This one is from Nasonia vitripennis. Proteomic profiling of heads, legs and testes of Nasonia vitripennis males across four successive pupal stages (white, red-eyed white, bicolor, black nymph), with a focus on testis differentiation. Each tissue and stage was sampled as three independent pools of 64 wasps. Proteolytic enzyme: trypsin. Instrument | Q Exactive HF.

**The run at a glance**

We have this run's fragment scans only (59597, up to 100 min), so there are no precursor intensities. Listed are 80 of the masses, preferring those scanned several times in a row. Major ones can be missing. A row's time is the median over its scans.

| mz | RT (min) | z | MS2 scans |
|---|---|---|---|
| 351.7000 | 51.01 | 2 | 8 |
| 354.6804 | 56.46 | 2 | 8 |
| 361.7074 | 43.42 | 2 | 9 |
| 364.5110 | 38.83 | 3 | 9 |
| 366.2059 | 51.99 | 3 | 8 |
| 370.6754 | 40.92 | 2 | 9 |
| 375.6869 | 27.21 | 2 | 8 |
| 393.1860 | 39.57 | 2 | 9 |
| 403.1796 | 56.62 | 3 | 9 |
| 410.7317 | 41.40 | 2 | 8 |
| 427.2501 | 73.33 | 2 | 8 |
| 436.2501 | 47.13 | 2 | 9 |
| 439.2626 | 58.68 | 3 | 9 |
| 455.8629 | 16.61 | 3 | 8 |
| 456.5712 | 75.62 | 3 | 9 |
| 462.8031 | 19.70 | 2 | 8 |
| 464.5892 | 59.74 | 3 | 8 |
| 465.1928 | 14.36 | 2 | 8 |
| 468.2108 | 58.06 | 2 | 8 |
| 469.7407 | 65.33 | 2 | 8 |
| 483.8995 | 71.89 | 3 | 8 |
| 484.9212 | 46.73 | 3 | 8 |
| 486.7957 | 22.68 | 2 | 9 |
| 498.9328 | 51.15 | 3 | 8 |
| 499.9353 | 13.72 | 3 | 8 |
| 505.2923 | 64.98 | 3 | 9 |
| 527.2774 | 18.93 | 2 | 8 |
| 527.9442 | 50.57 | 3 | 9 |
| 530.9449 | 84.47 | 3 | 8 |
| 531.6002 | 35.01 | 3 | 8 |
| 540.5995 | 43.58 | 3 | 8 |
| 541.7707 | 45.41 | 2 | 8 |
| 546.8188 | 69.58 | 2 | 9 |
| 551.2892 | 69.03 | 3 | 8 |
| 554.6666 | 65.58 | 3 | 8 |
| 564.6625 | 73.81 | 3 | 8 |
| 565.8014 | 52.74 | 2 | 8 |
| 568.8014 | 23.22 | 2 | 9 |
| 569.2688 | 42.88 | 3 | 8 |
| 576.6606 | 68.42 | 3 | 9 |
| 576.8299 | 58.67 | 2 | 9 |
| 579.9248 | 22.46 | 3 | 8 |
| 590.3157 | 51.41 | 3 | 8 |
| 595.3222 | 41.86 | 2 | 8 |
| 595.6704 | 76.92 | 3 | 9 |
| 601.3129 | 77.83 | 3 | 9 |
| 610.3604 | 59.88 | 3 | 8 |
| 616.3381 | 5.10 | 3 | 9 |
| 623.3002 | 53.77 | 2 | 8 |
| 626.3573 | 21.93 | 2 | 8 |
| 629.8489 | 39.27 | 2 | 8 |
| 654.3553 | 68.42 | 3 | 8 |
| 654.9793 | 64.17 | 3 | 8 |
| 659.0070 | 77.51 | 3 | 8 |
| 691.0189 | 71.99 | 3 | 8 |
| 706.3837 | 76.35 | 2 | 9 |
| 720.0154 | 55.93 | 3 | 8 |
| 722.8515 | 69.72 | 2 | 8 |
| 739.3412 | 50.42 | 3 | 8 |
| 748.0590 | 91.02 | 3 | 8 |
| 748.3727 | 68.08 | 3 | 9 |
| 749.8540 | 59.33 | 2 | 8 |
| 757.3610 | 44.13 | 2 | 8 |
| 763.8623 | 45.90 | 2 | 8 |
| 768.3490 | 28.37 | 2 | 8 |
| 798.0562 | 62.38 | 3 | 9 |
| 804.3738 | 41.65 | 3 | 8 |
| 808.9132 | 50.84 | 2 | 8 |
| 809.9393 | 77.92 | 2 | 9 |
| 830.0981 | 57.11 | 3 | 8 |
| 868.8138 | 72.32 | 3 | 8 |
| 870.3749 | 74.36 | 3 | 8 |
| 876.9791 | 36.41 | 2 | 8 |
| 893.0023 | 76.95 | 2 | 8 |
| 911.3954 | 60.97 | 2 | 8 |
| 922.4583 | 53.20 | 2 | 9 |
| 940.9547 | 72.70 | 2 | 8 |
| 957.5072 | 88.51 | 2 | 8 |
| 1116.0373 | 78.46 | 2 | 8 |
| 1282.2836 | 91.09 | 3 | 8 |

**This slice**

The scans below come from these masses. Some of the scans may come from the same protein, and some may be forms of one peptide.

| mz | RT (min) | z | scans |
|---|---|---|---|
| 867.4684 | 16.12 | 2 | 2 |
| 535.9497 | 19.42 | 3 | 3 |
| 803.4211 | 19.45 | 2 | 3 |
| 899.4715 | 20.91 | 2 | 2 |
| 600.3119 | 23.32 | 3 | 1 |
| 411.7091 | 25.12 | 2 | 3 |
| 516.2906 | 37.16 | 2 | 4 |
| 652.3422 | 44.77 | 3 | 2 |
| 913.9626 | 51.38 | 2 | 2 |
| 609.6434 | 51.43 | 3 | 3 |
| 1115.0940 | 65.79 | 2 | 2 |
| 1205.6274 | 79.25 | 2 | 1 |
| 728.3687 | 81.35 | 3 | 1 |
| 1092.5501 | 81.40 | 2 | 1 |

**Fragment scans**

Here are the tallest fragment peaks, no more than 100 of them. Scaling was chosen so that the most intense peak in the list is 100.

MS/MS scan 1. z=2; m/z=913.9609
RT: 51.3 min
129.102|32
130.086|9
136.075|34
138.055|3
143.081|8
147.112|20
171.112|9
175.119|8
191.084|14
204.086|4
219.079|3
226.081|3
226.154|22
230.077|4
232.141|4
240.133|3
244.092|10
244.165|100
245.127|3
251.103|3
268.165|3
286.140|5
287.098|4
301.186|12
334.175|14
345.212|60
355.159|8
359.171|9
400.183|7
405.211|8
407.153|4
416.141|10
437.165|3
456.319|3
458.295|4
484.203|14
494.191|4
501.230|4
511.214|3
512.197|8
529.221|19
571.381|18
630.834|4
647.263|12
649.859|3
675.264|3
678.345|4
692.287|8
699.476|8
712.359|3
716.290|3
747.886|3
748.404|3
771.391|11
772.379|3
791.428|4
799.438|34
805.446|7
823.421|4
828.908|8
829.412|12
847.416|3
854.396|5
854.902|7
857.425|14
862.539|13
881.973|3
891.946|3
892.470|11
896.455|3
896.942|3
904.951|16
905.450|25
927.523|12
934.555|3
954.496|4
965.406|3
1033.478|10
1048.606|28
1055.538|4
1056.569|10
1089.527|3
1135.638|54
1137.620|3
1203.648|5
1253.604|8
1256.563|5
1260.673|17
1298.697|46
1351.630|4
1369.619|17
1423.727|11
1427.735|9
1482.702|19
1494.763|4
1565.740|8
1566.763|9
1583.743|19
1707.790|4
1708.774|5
Explained peaks:
147.112 y1 +K
244.165 y2 +P
345.212 y3 +T
458.295 y4 +I
571.381 y5 +L
699.476 y6 +K
862.539 y7 +Y
1048.606 y9 +GE
1135.638 y10 +S
1298.697 y11 +Y
649.859 y11 2+
1427.735 y12 +E
771.391 y13 2+ +N
828.908 y14 2+ +D
857.425 y15 2+ +G
171.112 b2 +LG
286.140 b3 +D
400.183 b4 +N
529.221 b5 +E
692.287 b6 +Y
1256.563 b11
1369.619 b12 +L
1482.702 b13 +I
1583.743 b14 +T
129.102 y1-H2O
130.086 y1-NH3
226.154 y2-H2O
511.214 b5-H2O
512.197 b5-NH3
675.264 b6-NH3
1351.630 b12-H2O
1565.740 b14-H2O
501.230 a5
904.951 precursor-H2O 2+
905.450 precursor-NH3 2+
226.081 int. NE-H2O
230.077 int. DN
244.092 int. NE
251.103 int. YS
287.098 int. GDN
407.153 int. NEY
416.141 int. GDNE
437.165 int. EYSG
456.319 int. KLIT
494.191 int. NEYS
136.075 imm. Y
829.412 y14 2+ 13C
Likeliest peptide: LGDNEYSGEYKLITPK
Confidence: 99%
Likely also present: GIYAYGFEKPSAIQQR/2 at m/z 914.47, with y1 175.119, b3 334.175, b4 405.211, y7 799.438, y10 1203.648, y11 1260.673, y12 1423.727, y13 1494.763

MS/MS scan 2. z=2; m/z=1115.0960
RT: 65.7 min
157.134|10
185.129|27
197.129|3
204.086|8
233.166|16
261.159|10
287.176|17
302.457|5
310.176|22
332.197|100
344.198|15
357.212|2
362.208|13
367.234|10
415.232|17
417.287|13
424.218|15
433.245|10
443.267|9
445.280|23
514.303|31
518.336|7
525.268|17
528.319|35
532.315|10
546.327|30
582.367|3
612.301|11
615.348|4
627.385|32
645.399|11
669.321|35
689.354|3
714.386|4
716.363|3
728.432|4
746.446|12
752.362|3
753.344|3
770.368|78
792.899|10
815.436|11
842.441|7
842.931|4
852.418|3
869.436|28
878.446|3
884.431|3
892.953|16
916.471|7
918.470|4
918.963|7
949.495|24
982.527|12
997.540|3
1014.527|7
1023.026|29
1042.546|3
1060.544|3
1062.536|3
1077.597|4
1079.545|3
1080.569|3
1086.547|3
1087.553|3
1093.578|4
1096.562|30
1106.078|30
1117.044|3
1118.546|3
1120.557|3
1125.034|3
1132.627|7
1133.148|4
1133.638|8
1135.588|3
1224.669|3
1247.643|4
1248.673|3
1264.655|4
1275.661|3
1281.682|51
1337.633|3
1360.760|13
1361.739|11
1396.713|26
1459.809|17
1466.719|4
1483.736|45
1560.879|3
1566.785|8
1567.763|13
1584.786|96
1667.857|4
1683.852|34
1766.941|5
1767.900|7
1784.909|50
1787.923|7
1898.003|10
Explained peaks:
310.176 y2 +YK
424.218 y3 +N
525.268 y4 +T
612.301 y5 +S
669.321 y6 +G
770.368 y7 +T
869.436 y8 +V
982.527 y9 +L
1096.562 y10 +N
1224.669 y11 +K
1281.682 y12 +G
1396.713 y13 +D
1483.736 y14 +S
1584.786 y15 +T
792.899 y15 2+
1683.852 y16 +V
842.441 y16 2+
1784.909 y17 +T
892.953 y17 2+
1898.003 y18 +I
949.495 y18 2+
1023.026 y19 2+ +F
185.129 b2 +AI
332.197 b3 +F
445.280 b4 +I
546.327 b5 +T
645.399 b6 +V
746.446 b7 +T
1133.638 b11
1360.760 b13 +NL
1459.809 b14 +V
1560.879 b15 +T
752.362 y7-H2O
753.344 y7-NH3
852.418 y8-NH3
1079.545 y10-NH3
1264.655 y12-NH3
1466.719 y14-NH3
1566.785 y15-H2O
1567.763 y15-NH3
1767.900 y17-NH3
884.431 y17-NH3 2+
1014.527 y19-NH3 2+
528.319 b5-H2O
627.385 b6-H2O
728.432 b7-H2O
157.134 a2
417.287 a4
518.336 a5
1106.078 precursor-H2O 2+
233.166 int. IF-CO
261.159 int. IF
344.198 int. FIT-H2O
362.208 int. FIT
Likeliest peptide: AIFITVTSDGKNLVTGSTNYK
Confidence: 99%

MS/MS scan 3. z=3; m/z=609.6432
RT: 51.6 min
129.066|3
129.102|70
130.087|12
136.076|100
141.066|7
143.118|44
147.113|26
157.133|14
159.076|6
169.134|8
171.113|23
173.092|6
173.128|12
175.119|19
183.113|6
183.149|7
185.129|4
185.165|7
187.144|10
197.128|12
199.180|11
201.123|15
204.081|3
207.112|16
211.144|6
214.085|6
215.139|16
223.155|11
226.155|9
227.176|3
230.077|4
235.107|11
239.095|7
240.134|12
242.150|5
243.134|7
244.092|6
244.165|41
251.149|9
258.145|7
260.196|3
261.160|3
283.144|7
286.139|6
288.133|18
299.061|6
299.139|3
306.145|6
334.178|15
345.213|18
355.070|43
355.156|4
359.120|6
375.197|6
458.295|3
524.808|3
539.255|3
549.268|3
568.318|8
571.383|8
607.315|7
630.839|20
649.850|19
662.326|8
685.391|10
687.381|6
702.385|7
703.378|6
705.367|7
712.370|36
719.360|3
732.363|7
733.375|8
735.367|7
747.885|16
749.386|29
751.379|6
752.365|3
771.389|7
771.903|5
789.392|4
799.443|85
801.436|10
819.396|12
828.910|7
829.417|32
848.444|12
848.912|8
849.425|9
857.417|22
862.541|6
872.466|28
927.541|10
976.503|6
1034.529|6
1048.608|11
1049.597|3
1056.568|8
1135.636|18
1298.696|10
Same neutral mass as scan 1, at another charge and at about the same time. Shared peaks include scan 1's y7, y9, y10, y11, y11 2+, y13 2+, y14 2+ and y15 2+.
Explained peaks:
147.113 y1 +K
244.165 y2 +P
345.213 y3 +T
458.295 y4 +I
571.383 y5 +L
862.541 y7 +YK
1048.608 y9 +GE
524.808 y9 2+
1135.636 y10 +S
568.318 y10 2+
1298.696 y11 +Y
649.850 y11 2+
771.389 y13 2+ +NE
828.910 y14 2+ +D
857.417 y15 2+ +G
171.113 b2 +LG
286.139 b3 +D
129.102 y1-H2O
130.087 y1-NH3
226.155 y2-H2O
705.367 y12-H2O 2+
848.912 y15-NH3 2+
143.118 a2
258.145 a3
359.120 int. DNE
136.076 imm. Y
Likeliest peptide: LGDNEYSGEYKLITPK
Confidence: 99%
Likely also present: GIYAYGFEKPSAIQQR/3 at m/z 609.98, with y1 175.119, b3 334.178, y6 702.385, y7 799.443, y8 927.541

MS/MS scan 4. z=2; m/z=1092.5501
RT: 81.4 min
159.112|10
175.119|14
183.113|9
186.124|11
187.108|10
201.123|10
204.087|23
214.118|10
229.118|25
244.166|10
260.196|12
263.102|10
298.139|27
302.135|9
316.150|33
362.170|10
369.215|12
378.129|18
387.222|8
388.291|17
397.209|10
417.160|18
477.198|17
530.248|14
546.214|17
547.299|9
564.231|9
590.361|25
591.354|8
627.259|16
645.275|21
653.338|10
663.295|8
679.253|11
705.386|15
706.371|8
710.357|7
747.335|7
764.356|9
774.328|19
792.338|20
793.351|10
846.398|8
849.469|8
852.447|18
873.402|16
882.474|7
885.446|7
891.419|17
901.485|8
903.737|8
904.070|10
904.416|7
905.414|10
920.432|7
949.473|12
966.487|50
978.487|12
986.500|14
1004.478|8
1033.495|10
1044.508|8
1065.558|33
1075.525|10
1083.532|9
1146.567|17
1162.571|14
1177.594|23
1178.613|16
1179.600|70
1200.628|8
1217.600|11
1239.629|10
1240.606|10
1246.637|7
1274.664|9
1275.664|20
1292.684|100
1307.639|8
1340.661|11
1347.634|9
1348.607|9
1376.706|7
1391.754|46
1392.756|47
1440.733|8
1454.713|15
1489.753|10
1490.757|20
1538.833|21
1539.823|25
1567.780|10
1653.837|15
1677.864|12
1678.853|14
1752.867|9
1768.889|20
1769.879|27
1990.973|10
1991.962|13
Explained peaks:
260.196 y2 +LK
388.291 y3 +K
590.361 y5 +SD
705.386 y6 +D
852.447 y7 +F
966.487 y8 +N
1065.558 y9 +V
1179.600 y10 +N
1292.684 y11 +L
1391.754 y12 +V
1538.833 y13 +F
1653.837 y14 +D
1768.889 y15 +D
229.118 b2 +LD
316.150 b3 +S
530.248 b5 +VD
645.275 b6 +D
792.338 b7 +F
891.419 b8 +V
1004.478 b9 +L
1217.600 b11 +NV
949.473 y8-NH3
1162.571 y10-NH3
1274.664 y11-H2O
1275.664 y11-NH3
298.139 b3-H2O
397.209 b4-H2O
627.259 b6-H2O
774.328 b7-H2O
873.402 b8-H2O
986.500 b9-H2O
201.123 a2
1083.532 precursor-NH3 2+
159.112 int. SV-CO
186.124 int. NV-CO
187.108 int. SV
214.118 int. NV
263.102 int. DF
302.135 int. DSV
362.170 int. DFV
378.129 int. DDF
417.160 int. DSVD
477.198 int. VDDF
1392.756 y12 13C
1539.823 y13 13C
1769.879 y15 13C
Likeliest peptide: LDSVDDFVLNVNFDSDKLK as its M+1 isotope
Confidence: 99%

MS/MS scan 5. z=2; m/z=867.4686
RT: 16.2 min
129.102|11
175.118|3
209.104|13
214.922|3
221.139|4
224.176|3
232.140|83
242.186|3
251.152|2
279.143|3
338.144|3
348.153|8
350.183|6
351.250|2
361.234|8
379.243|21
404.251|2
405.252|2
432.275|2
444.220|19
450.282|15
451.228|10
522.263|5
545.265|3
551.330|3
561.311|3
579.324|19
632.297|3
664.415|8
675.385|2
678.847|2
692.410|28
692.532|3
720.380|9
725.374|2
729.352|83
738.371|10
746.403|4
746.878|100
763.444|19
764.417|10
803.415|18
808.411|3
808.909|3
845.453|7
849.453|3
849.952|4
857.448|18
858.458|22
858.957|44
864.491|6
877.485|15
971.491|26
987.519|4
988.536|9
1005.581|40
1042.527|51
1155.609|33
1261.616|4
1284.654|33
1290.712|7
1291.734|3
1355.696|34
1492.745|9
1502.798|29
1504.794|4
Explained peaks:
175.118 y1 +R
232.140 y2 +G
444.220 y4 +PD
545.265 y5 +T
632.297 y6 +S
729.352 y7 +P
857.448 y8 +K
971.491 y9 +N
1042.527 y10 +A
1155.609 y11 +I
1284.654 y12 +E
1355.696 y13 +A
1492.745 y14 +H
746.878 y14 2+
803.415 y15 2+ +I
242.186 b2 +KI
379.243 b3 +H
450.282 b4 +A
579.324 b5 +E
692.410 b6 +I
763.444 b7 +A
877.485 b8 +N
1005.581 b9 +K
1290.712 b12 +PST
1502.798 b14 +PD
738.371 y14-NH3 2+
224.176 b2-H2O
361.234 b3-H2O
432.275 b4-H2O
561.311 b5-H2O
675.385 b6-NH3
351.250 a3
551.330 a5
664.415 a6
858.458 precursor-H2O 2+
858.957 precursor-NH3 2+
209.104 int. HA
338.144 int. HAE
451.228 int. IHAE
Likeliest peptide: KIHAEIANKPSTPDGR
Confidence: 99%

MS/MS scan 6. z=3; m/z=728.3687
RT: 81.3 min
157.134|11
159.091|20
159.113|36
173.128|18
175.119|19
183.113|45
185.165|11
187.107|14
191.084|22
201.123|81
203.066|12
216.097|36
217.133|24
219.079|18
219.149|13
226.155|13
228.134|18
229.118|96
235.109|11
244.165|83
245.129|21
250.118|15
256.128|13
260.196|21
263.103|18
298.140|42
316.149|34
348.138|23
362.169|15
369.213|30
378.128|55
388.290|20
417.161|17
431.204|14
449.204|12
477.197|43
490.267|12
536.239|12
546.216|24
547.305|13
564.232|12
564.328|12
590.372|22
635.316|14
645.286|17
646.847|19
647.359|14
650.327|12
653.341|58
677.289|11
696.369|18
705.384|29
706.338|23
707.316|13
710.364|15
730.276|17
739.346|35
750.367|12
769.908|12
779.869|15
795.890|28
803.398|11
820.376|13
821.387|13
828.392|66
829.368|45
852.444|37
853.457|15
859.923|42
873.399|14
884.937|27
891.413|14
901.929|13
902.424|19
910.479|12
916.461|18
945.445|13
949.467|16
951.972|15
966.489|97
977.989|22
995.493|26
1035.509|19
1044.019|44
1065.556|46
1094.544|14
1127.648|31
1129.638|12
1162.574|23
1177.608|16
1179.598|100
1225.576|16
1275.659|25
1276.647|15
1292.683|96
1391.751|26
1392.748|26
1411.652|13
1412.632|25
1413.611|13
Explained peaks:
260.196 y2 +LK
388.290 y3 +K
852.444 y7
966.489 y8 +N
1065.556 y9 +V
1179.598 y10 +N
1292.683 y11 +L
646.847 y11 2+
1391.751 y12 +V
769.908 y13 2+ +F
884.937 y15 2+ +DD
977.989 y17 2+ +SV
1035.509 y18 2+ +D
229.118 b2 +LD
316.149 b3 +S
891.413 b8
949.467 y8-NH3
1162.574 y10-NH3
1275.659 y11-NH3
298.140 b3-H2O
873.399 b8-H2O
201.123 a2
362.169 int. DFV
378.128 int. DDF
417.161 int. DSVD
477.197 int. VDDF
1392.748 y12 13C
Likeliest peptide: LDSVDDFVLNVNFDSDKLK
Confidence: 99%

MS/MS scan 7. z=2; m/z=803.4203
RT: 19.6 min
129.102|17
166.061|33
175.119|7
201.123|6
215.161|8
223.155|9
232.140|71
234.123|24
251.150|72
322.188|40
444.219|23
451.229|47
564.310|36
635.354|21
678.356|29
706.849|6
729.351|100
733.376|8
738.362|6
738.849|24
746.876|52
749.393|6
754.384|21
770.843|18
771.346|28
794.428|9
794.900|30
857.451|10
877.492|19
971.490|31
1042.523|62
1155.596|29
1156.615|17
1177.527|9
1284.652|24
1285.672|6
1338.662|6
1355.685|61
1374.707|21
Relative to scan 5, this peptide measures about 128.10 Da lighter. The peaks in common include that scan's y7, y8, y9, y10, y11, y12, y13 and y14 2+. Moved by the same mass: scan 5's b3 to 251.150 (b2 here), b4 to 322.188 (b3 here), b5 to 451.229 (b4 here), b6 to 564.310 (b5 here), b7 to 635.354 (b6 here).
Explained peaks:
175.119 y1 +R
232.140 y2 +G
444.219 y4 +PD
729.351 y7 +PST
857.451 y8 +K
971.490 y9 +N
1042.523 y10 +A
1155.596 y11 +I
1284.652 y12 +E
1355.685 y13 +A
678.356 y13 2+
746.876 y14 2+ +H
251.150 b2 +IH
322.188 b3 +A
451.229 b4 +E
564.310 b5 +I
635.354 b6 +A
749.393 b7 +N
877.492 b8 +K
1374.707 b13
1338.662 y13-NH3
738.362 y14-NH3 2+
223.155 a2
794.900 precursor-NH3 2+
Likeliest peptide: IHAEIANKPSTPDGR
Confidence: 99%

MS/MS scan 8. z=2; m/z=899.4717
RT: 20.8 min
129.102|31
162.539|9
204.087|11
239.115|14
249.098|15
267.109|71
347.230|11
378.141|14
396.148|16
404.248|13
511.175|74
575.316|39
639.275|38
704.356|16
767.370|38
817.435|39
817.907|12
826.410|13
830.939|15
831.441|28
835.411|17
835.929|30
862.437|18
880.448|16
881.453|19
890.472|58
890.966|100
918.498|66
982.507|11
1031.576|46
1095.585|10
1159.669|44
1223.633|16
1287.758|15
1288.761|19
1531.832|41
Explained peaks:
347.230 y3 +SLK
404.248 y4 +G
575.316 y6 +GN
704.356 y7 +E
817.435 y8 +L
918.498 y9 +T
1031.576 y10 +I
1159.669 y11 +K
1287.758 y12 +K
1531.832 y14 +ED
830.939 y15 2+ +E
267.109 b2 +HE
396.148 b3 +E
511.175 b4 +D
639.275 b5 +K
767.370 b6 +K
880.448 b7 +I
1223.633 b10 +TLE
826.410 b15 2+
129.102 y1-H2O
249.098 b2-H2O
378.141 b3-H2O
862.437 b7-H2O
817.907 b15-NH3 2+
239.115 a2
890.472 precursor-H2O 2+
890.966 precursor-NH3 2+
831.441 y15 2+ 13C
1288.761 y12 13C
Likeliest peptide: HEEDKKITLEGNGSLK
Confidence: 99%

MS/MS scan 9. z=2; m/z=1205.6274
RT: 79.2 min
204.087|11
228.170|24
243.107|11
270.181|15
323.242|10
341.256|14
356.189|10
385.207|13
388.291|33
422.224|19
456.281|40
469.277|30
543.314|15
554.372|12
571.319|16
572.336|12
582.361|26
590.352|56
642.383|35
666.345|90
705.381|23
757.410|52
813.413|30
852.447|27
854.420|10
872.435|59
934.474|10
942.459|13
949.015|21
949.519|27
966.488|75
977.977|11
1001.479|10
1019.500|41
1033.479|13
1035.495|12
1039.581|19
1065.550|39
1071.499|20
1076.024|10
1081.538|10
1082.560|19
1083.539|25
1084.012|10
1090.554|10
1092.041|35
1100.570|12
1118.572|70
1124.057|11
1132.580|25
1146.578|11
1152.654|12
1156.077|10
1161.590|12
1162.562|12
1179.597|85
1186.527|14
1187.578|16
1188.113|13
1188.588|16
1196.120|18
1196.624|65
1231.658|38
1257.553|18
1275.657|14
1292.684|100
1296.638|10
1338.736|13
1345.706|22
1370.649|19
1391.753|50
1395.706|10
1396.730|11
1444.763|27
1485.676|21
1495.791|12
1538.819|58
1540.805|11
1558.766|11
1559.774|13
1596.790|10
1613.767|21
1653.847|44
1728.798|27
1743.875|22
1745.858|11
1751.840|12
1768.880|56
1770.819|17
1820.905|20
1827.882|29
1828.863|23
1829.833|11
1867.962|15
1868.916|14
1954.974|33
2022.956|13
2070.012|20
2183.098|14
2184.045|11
Relative to scan 6, the neutral mass is about 227.16 Da heavier. Recurring here: that scan's y7, y8, y9, y10, y11, y12, y17 2+ and y18 2+. Shifted by that mass: that scan's b2 to 456.281 (b4 here), b3 to 543.314 (b5 here), b8 to 1118.572 (b10 here).
Explained peaks:
388.291 y3 +KLK
590.352 y5 +SD
705.381 y6 +D
852.447 y7 +F
966.488 y8 +N
1065.550 y9 +V
1179.597 y10 +N
1292.684 y11 +L
1391.753 y12 +V
1538.819 y13 +F
1653.847 y14 +D
1768.880 y15 +D
1867.962 y16 +V
934.474 y16 2+
1954.974 y17 +S
977.977 y17 2+
2070.012 y18 +D
1035.495 y18 2+
2183.098 y19 +L
1092.041 y19 2+
1156.077 y20 2+ +K
228.170 b2 +VK
341.256 b3 +L
456.281 b4 +D
543.314 b5 +S
642.383 b6 +V
757.410 b7 +D
872.435 b8 +D
1019.500 b9 +F
1118.572 b10 +V
1231.658 b11 +L
1345.706 b12 +N
1444.763 b13 +V
1820.905 b16 +NFD
2022.956 b18 +SD
1076.024 b19 2+ +K
1132.580 b20 2+ +L
572.336 y5-H2O
1161.590 y10-H2O
1162.562 y10-NH3
1275.657 y11-NH3
1751.840 y15-NH3
1083.539 y19-NH3 2+
323.242 b3-H2O
854.420 b8-H2O
1001.479 b9-H2O
1100.570 b10-H2O
1540.805 b14-H2O
1124.057 b20-NH3 2+
1196.624 precursor-H2O 2+
Likeliest peptide: VKLDSVDDFVLNVNFDSDKLK
Confidence: 99%

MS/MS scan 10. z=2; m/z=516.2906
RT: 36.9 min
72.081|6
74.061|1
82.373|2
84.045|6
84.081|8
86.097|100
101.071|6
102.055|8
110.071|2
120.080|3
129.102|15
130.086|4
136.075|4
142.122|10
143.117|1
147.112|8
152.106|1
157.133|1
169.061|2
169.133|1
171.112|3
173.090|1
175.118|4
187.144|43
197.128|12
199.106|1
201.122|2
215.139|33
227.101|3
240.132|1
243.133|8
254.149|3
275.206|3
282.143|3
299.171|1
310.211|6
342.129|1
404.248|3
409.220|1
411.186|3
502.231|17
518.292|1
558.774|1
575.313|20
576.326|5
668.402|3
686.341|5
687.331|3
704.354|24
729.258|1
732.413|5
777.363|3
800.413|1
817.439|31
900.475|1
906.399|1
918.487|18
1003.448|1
Relative to scan 8, the neutral mass is about 766.36 Da lighter. Recurring here: scan 8's y4, y6, y7, y8 and y9.
Explained peaks:
147.112 y1 +K
404.248 y4 +GSL
518.292 y5 +N
575.313 y6 +G
704.354 y7 +E
817.439 y8 +L
409.220 y8 2+
918.487 y9 +T
215.139 b2 +IT
129.102 y1-H2O
130.086 y1-NH3
686.341 y7-H2O
687.331 y7-NH3
800.413 y8-NH3
900.475 y9-H2O
197.128 b2-H2O
310.211 b3-H2O
187.144 a2
201.122 int. SL
243.133 int. LE
74.061 imm. T
84.045 imm. E-H2O
84.081 imm. K-NH3
86.097 imm. L/I
102.055 imm. E
Likeliest peptide: ITLEGNGSLK
Confidence: 99%

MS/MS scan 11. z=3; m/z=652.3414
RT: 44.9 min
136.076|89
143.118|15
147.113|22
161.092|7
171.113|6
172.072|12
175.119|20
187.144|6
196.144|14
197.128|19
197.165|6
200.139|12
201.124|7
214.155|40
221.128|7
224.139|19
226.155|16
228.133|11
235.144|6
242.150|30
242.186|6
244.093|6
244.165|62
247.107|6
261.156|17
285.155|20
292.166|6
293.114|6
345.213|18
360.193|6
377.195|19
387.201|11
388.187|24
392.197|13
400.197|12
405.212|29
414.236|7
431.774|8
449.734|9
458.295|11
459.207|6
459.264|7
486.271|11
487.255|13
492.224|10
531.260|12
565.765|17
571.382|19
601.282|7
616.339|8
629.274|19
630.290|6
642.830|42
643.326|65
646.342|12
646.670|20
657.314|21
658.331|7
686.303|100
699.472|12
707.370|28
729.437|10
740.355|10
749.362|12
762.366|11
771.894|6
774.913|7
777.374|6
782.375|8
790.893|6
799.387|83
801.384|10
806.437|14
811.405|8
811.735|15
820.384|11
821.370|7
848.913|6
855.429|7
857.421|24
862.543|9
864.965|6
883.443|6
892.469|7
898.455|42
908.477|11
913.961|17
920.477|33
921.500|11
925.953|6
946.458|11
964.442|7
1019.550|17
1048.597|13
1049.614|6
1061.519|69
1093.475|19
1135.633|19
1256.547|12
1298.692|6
Against scan 3, the neutral mass is about 128.09 Da heavier. The peaks in common include scan 3's y3, y4, y5, y7, y9, y10, y11 and y15 2+. Moved by the same mass: that scan's b3 to 414.236 (b4 here).
Explained peaks:
147.113 y1 +K
244.165 y2 +P
345.213 y3 +T
458.295 y4 +I
571.382 y5 +L
699.472 y6 +K
862.543 y7 +Y
431.774 y7 2+
1048.597 y9 +GE
1135.633 y10 +S
1298.692 y11 +Y
857.421 y15 2+
913.961 y16 2+ +L
242.186 b2 +KL
414.236 b4 +GD
657.314 b6 +NE
820.384 b7 +Y
964.442 b9 +SG
1093.475 b10 +E
1256.547 b11 +Y
749.362 b13 2+ +KL
226.155 y2-H2O
848.913 y15-NH3 2+
740.355 b13-H2O 2+
646.342 precursor-H2O 3+
646.670 precursor-NH3 3+
136.076 imm. Y
Likeliest peptide: KLGDNEYSGEYKLITPK
Confidence: 99%

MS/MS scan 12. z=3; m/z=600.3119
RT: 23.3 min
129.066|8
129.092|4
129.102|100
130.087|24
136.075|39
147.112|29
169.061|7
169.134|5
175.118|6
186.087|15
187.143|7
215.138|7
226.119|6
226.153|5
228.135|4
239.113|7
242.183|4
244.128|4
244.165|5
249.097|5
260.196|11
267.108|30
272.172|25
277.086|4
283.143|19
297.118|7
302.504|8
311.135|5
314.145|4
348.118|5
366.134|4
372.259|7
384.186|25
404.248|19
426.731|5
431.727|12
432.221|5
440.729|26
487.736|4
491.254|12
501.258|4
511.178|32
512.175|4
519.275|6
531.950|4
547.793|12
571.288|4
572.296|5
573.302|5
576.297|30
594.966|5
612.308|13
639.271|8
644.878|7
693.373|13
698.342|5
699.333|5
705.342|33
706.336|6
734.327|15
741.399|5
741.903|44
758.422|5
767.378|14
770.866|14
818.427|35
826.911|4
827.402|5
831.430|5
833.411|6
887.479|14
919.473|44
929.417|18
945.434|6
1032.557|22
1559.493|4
Compared with scan 8, this peptide measures about 0.99 Da heavier. Shared peaks include scan 8's b2, b4, b5, b6 and y4. Shifted by that mass, divided by the ion's charge: that scan's b15 2+ to 826.911, y6 to 576.297, y7 to 705.342, y8 to 818.427, y9 to 919.473.
Explained peaks:
147.112 y1 +K
260.196 y2 +L
404.248 y4 +GS
519.275 y5 +N(+0.98)
576.297 y6 +G
705.342 y7 +E
818.427 y8 +L
919.473 y9 +T
1032.557 y10 +I
644.878 y12 2+ +KK
831.430 y15 2+ +EED
267.108 b2 +HE
511.178 b4 +ED
639.271 b5 +K
767.378 b6 +K
384.186 b6 2+
440.729 b7 2+ +I
491.254 b8 2+ +T
547.793 b9 2+ +L
612.308 b10 2+ +E
698.342 b12 2+ +GN(+0.98)
826.911 b15 2+ +GSL
129.102 y1-H2O
130.087 y1-NH3
501.258 y5-H2O
693.373 y13-H2O 2+
249.097 b2-H2O
311.135 b5-H2O 2+
431.727 b7-H2O 2+
432.221 b7-NH3 2+
239.113 a2
187.143 int. IT-CO
215.138 int. IT
244.128 int. DK
Likeliest peptide: HEEDKKITLEGN(+0.98)GSLK
Confidence: 99%

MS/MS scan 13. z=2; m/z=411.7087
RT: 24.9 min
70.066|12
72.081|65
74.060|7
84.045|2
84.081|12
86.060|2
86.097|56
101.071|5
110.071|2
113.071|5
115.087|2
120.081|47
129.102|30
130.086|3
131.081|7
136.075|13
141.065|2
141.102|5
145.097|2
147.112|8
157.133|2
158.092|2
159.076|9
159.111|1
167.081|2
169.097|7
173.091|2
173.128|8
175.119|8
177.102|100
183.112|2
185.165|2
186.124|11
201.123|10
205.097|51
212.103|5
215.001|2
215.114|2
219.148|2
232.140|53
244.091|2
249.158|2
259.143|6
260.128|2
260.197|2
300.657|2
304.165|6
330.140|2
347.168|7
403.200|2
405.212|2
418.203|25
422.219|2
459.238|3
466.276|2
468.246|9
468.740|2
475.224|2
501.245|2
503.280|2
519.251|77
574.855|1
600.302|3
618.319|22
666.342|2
Explained peaks:
175.119 y1 +R
232.140 y2 +G
347.168 y3 +D
418.203 y4 +A
519.251 y5 +T
260.128 y5 2+
618.319 y6 +V
205.097 b2 +GF
304.165 b3 +V
405.212 b4 +T
158.092 y1-NH3
215.114 y2-NH3
330.140 y3-NH3
501.245 y5-H2O
300.657 y6-H2O 2+
177.102 a2
145.097 int. TA-CO
173.091 int. TA
173.128 int. VT-CO
183.112 int. VT-H2O
201.123 int. VT
244.091 int. ADG
72.081 imm. V
74.060 imm. T
120.081 imm. F
Likeliest peptide: GFVTADGR
Confidence: 99%

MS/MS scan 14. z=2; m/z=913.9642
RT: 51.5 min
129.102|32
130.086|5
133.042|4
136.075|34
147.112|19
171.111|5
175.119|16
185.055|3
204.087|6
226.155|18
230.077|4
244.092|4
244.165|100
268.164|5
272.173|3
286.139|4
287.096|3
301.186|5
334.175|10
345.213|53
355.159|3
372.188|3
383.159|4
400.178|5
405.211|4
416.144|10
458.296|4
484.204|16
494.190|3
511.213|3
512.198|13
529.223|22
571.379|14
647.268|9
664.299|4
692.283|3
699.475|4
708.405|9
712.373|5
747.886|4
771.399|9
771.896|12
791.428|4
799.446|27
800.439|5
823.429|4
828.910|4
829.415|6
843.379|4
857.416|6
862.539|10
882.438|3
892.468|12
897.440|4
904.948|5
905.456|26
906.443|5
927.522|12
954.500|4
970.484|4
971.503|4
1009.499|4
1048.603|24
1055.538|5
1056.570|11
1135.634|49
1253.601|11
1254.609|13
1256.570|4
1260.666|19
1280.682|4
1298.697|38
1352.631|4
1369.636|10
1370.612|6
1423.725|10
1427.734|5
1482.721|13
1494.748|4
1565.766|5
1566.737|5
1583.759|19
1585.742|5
Same neutral mass as scan 3, at another charge and at about the same time. Shared peaks include scan 3's y5, y7, y9, y10, y11, y13 2+, y14 2+ and y15 2+.
Explained peaks:
147.112 y1 +K
244.165 y2 +P
345.213 y3 +T
458.296 y4 +I
571.379 y5 +L
699.475 y6 +K
862.539 y7 +Y
1048.603 y9 +GE
1135.634 y10 +S
1298.697 y11 +Y
1427.734 y12 +E
771.399 y13 2+ +N
828.910 y14 2+ +D
857.416 y15 2+ +G
171.111 b2 +LG
286.139 b3 +D
400.178 b4 +N
529.223 b5 +E
692.283 b6 +Y
1369.636 b12
1482.721 b13 +I
1583.759 b14 +T
129.102 y1-H2O
130.086 y1-NH3
226.155 y2-H2O
1280.682 y11-H2O
383.159 b4-NH3
511.213 b5-H2O
512.198 b5-NH3
1566.737 b14-NH3
372.188 a4
904.948 precursor-H2O 2+
905.456 precursor-NH3 2+
230.077 int. DN
244.092 int. NE
287.096 int. GDN
494.190 int. NEYS
136.075 imm. Y
771.896 y13 2+ 13C
829.415 y14 2+ 13C
Likeliest peptide: LGDNEYSGEYKLITPK
Confidence: 99%
Likely also present: GIYAYGFEKPSAIQQR/2 at m/z 914.47, with y1 175.119, b3 334.175, b4 405.211, y7 799.446, y9 1056.570, y11 1260.666, y12 1423.725

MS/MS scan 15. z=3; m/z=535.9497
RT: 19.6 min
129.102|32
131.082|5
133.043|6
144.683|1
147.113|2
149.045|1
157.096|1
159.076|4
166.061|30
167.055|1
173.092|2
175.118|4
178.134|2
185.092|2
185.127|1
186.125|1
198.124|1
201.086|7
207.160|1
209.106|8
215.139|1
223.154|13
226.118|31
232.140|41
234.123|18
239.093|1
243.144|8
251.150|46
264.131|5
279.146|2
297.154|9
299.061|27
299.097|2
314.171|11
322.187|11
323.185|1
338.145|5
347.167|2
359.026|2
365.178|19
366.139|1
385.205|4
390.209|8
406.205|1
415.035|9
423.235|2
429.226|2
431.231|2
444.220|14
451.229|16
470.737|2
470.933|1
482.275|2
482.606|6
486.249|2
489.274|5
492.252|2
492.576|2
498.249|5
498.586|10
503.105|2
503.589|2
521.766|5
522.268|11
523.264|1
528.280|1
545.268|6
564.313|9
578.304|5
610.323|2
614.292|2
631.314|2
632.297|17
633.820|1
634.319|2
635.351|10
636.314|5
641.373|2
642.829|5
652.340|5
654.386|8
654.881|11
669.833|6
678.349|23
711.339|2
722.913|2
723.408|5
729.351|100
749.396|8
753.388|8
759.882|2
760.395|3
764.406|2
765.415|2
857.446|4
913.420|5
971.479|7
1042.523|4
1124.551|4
Same neutral mass as scan 7, in a different charge state and at about the same time. The peaks in common include scan 7's b7, y1, y2, y4, y7, y8, y10 and y13 2+.
Explained peaks:
175.118 y1 +R
232.140 y2 +G
347.167 y3 +D
444.220 y4 +P
545.268 y5 +T
632.297 y6 +S
729.351 y7 +P
365.178 y7 2+
857.446 y8 +K
429.226 y8 2+
486.249 y9 2+ +N
1042.523 y10 +A
521.766 y10 2+
578.304 y11 2+ +I
642.829 y12 2+ +E
678.349 y13 2+ +A
251.150 b2 +IH
322.187 b3 +A
451.229 b4 +E
226.118 b4 2+
564.313 b5 +I
635.351 b6 +A
749.396 b7 +N
264.131 y5-H2O 2+
614.292 y6-H2O
711.339 y7-H2O
633.820 y12-H2O 2+
634.319 y12-NH3 2+
669.833 y13-NH3 2+
223.154 a2
423.235 a4
157.096 int. PS-CO
173.092 int. AE-CO
185.092 int. PS
185.127 int. IA
201.086 int. AE
243.144 int. NK
314.171 int. AEI
338.145 int. HAE
385.205 int. AEIA
Likeliest peptide: IHAEIANKPSTPDGR
Confidence: 99%

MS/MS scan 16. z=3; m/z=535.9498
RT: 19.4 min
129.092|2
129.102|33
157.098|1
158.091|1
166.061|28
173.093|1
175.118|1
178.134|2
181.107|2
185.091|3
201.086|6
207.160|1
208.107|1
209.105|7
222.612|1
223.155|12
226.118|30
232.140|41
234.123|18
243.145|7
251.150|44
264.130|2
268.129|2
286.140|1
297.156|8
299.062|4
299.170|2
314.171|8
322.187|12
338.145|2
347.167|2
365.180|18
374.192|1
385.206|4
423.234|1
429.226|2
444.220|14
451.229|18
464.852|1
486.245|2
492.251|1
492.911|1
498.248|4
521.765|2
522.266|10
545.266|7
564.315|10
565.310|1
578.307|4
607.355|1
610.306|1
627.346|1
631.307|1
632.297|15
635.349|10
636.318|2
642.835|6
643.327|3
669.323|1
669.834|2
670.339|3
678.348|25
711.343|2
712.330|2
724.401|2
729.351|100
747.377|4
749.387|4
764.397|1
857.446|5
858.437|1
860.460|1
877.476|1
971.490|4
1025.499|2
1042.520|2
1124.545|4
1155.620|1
Same precursor as scan 15 and at about the same time. Shared peaks include scan 15's y8, y8 2+, y9 2+, y10, y10 2+, y11 2+, y12 2+ and y13 2+.
Explained peaks:
175.118 y1 +R
232.140 y2 +G
347.167 y3 +D
444.220 y4 +P
222.612 y4 2+
545.266 y5 +T
632.297 y6 +S
729.351 y7 +P
365.180 y7 2+
857.446 y8 +K
429.226 y8 2+
971.490 y9 +N
486.245 y9 2+
1042.520 y10 +A
521.765 y10 2+
1155.620 y11 +I
578.307 y11 2+
642.835 y12 2+ +E
678.348 y13 2+ +A
251.150 b2 +IH
322.187 b3 +A
451.229 b4 +E
226.118 b4 2+
564.315 b5 +I
635.349 b6 +A
749.387 b7 +N
158.091 y1-NH3
264.130 y5-H2O 2+
711.343 y7-H2O
712.330 y7-NH3
1025.499 y10-NH3
669.834 y13-NH3 2+
860.460 b8-NH3
223.155 a2
423.234 a4
607.355 a6
157.098 int. PS-CO
173.093 int. AE-CO
185.091 int. PS
201.086 int. AE
243.145 int. NK
268.129 int. PST-H2O
286.140 int. PST
299.170 int. IAN
314.171 int. AEI
338.145 int. HAE
385.206 int. AEIA
670.339 y13-NH3 2+ 13C
Likeliest peptide: IHAEIANKPSTPDGR
Confidence: 99%

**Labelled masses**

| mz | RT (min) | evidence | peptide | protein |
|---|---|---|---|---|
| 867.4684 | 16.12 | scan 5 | KIHAEIANKPSTPDGR | Apolipophorins (A0A7M7G5E8) |
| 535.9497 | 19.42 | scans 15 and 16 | IHAEIANKPSTPDGR | Apolipophorins (A0A7M7G5E8) |
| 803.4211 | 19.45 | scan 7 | IHAEIANKPSTPDGR | Apolipophorins (A0A7M7G5E8) |
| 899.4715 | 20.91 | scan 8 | HEEDKKITLEGNGSLK | Apolipophorins (A0A7M7G5E8) |
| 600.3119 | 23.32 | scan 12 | HEEDKKITLEGN(+0.98)GSLK | Apolipophorins (A0A7M7G5E8) |
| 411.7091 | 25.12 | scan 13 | GFVTADGR | Apolipophorins (A0A7M7G5E8) |
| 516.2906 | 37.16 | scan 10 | ITLEGNGSLK | Apolipophorins (A0A7M7G5E8) |
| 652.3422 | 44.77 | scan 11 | KLGDNEYSGEYKLITPK | Apolipophorins (A0A7M7G5E8) |
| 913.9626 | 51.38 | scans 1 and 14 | LGDNEYSGEYKLITPK | Apolipophorins (A0A7M7G5E8) |
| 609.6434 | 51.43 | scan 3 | LGDNEYSGEYKLITPK | Apolipophorins (A0A7M7G5E8) |
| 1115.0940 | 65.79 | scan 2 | AIFITVTSDGKNLVTGSTNYK | Apolipophorins (A0A7M7G5E8) |
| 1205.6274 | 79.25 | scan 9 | VKLDSVDDFVLNVNFDSDKLK | Apolipophorins (A0A7M7G5E8) |
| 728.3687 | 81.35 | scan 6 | LDSVDDFVLNVNFDSDKLK | Apolipophorins (A0A7M7G5E8) |
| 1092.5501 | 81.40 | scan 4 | LDSVDDFVLNVNFDSDKLK as its M+1 isotope | Apolipophorins (A0A7M7G5E8) |

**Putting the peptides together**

- Scans 1, 2, 3, 4, 5, 6, 7, 8, 9, 10, 11, 12, 13, 14, 15 and 16: 10 peptides of Apolipophorins (100120378, A0A7M7G5E8). These scans cover residues 1906-1951, 1954-1990 and 1992-2007 of its 3385 residues.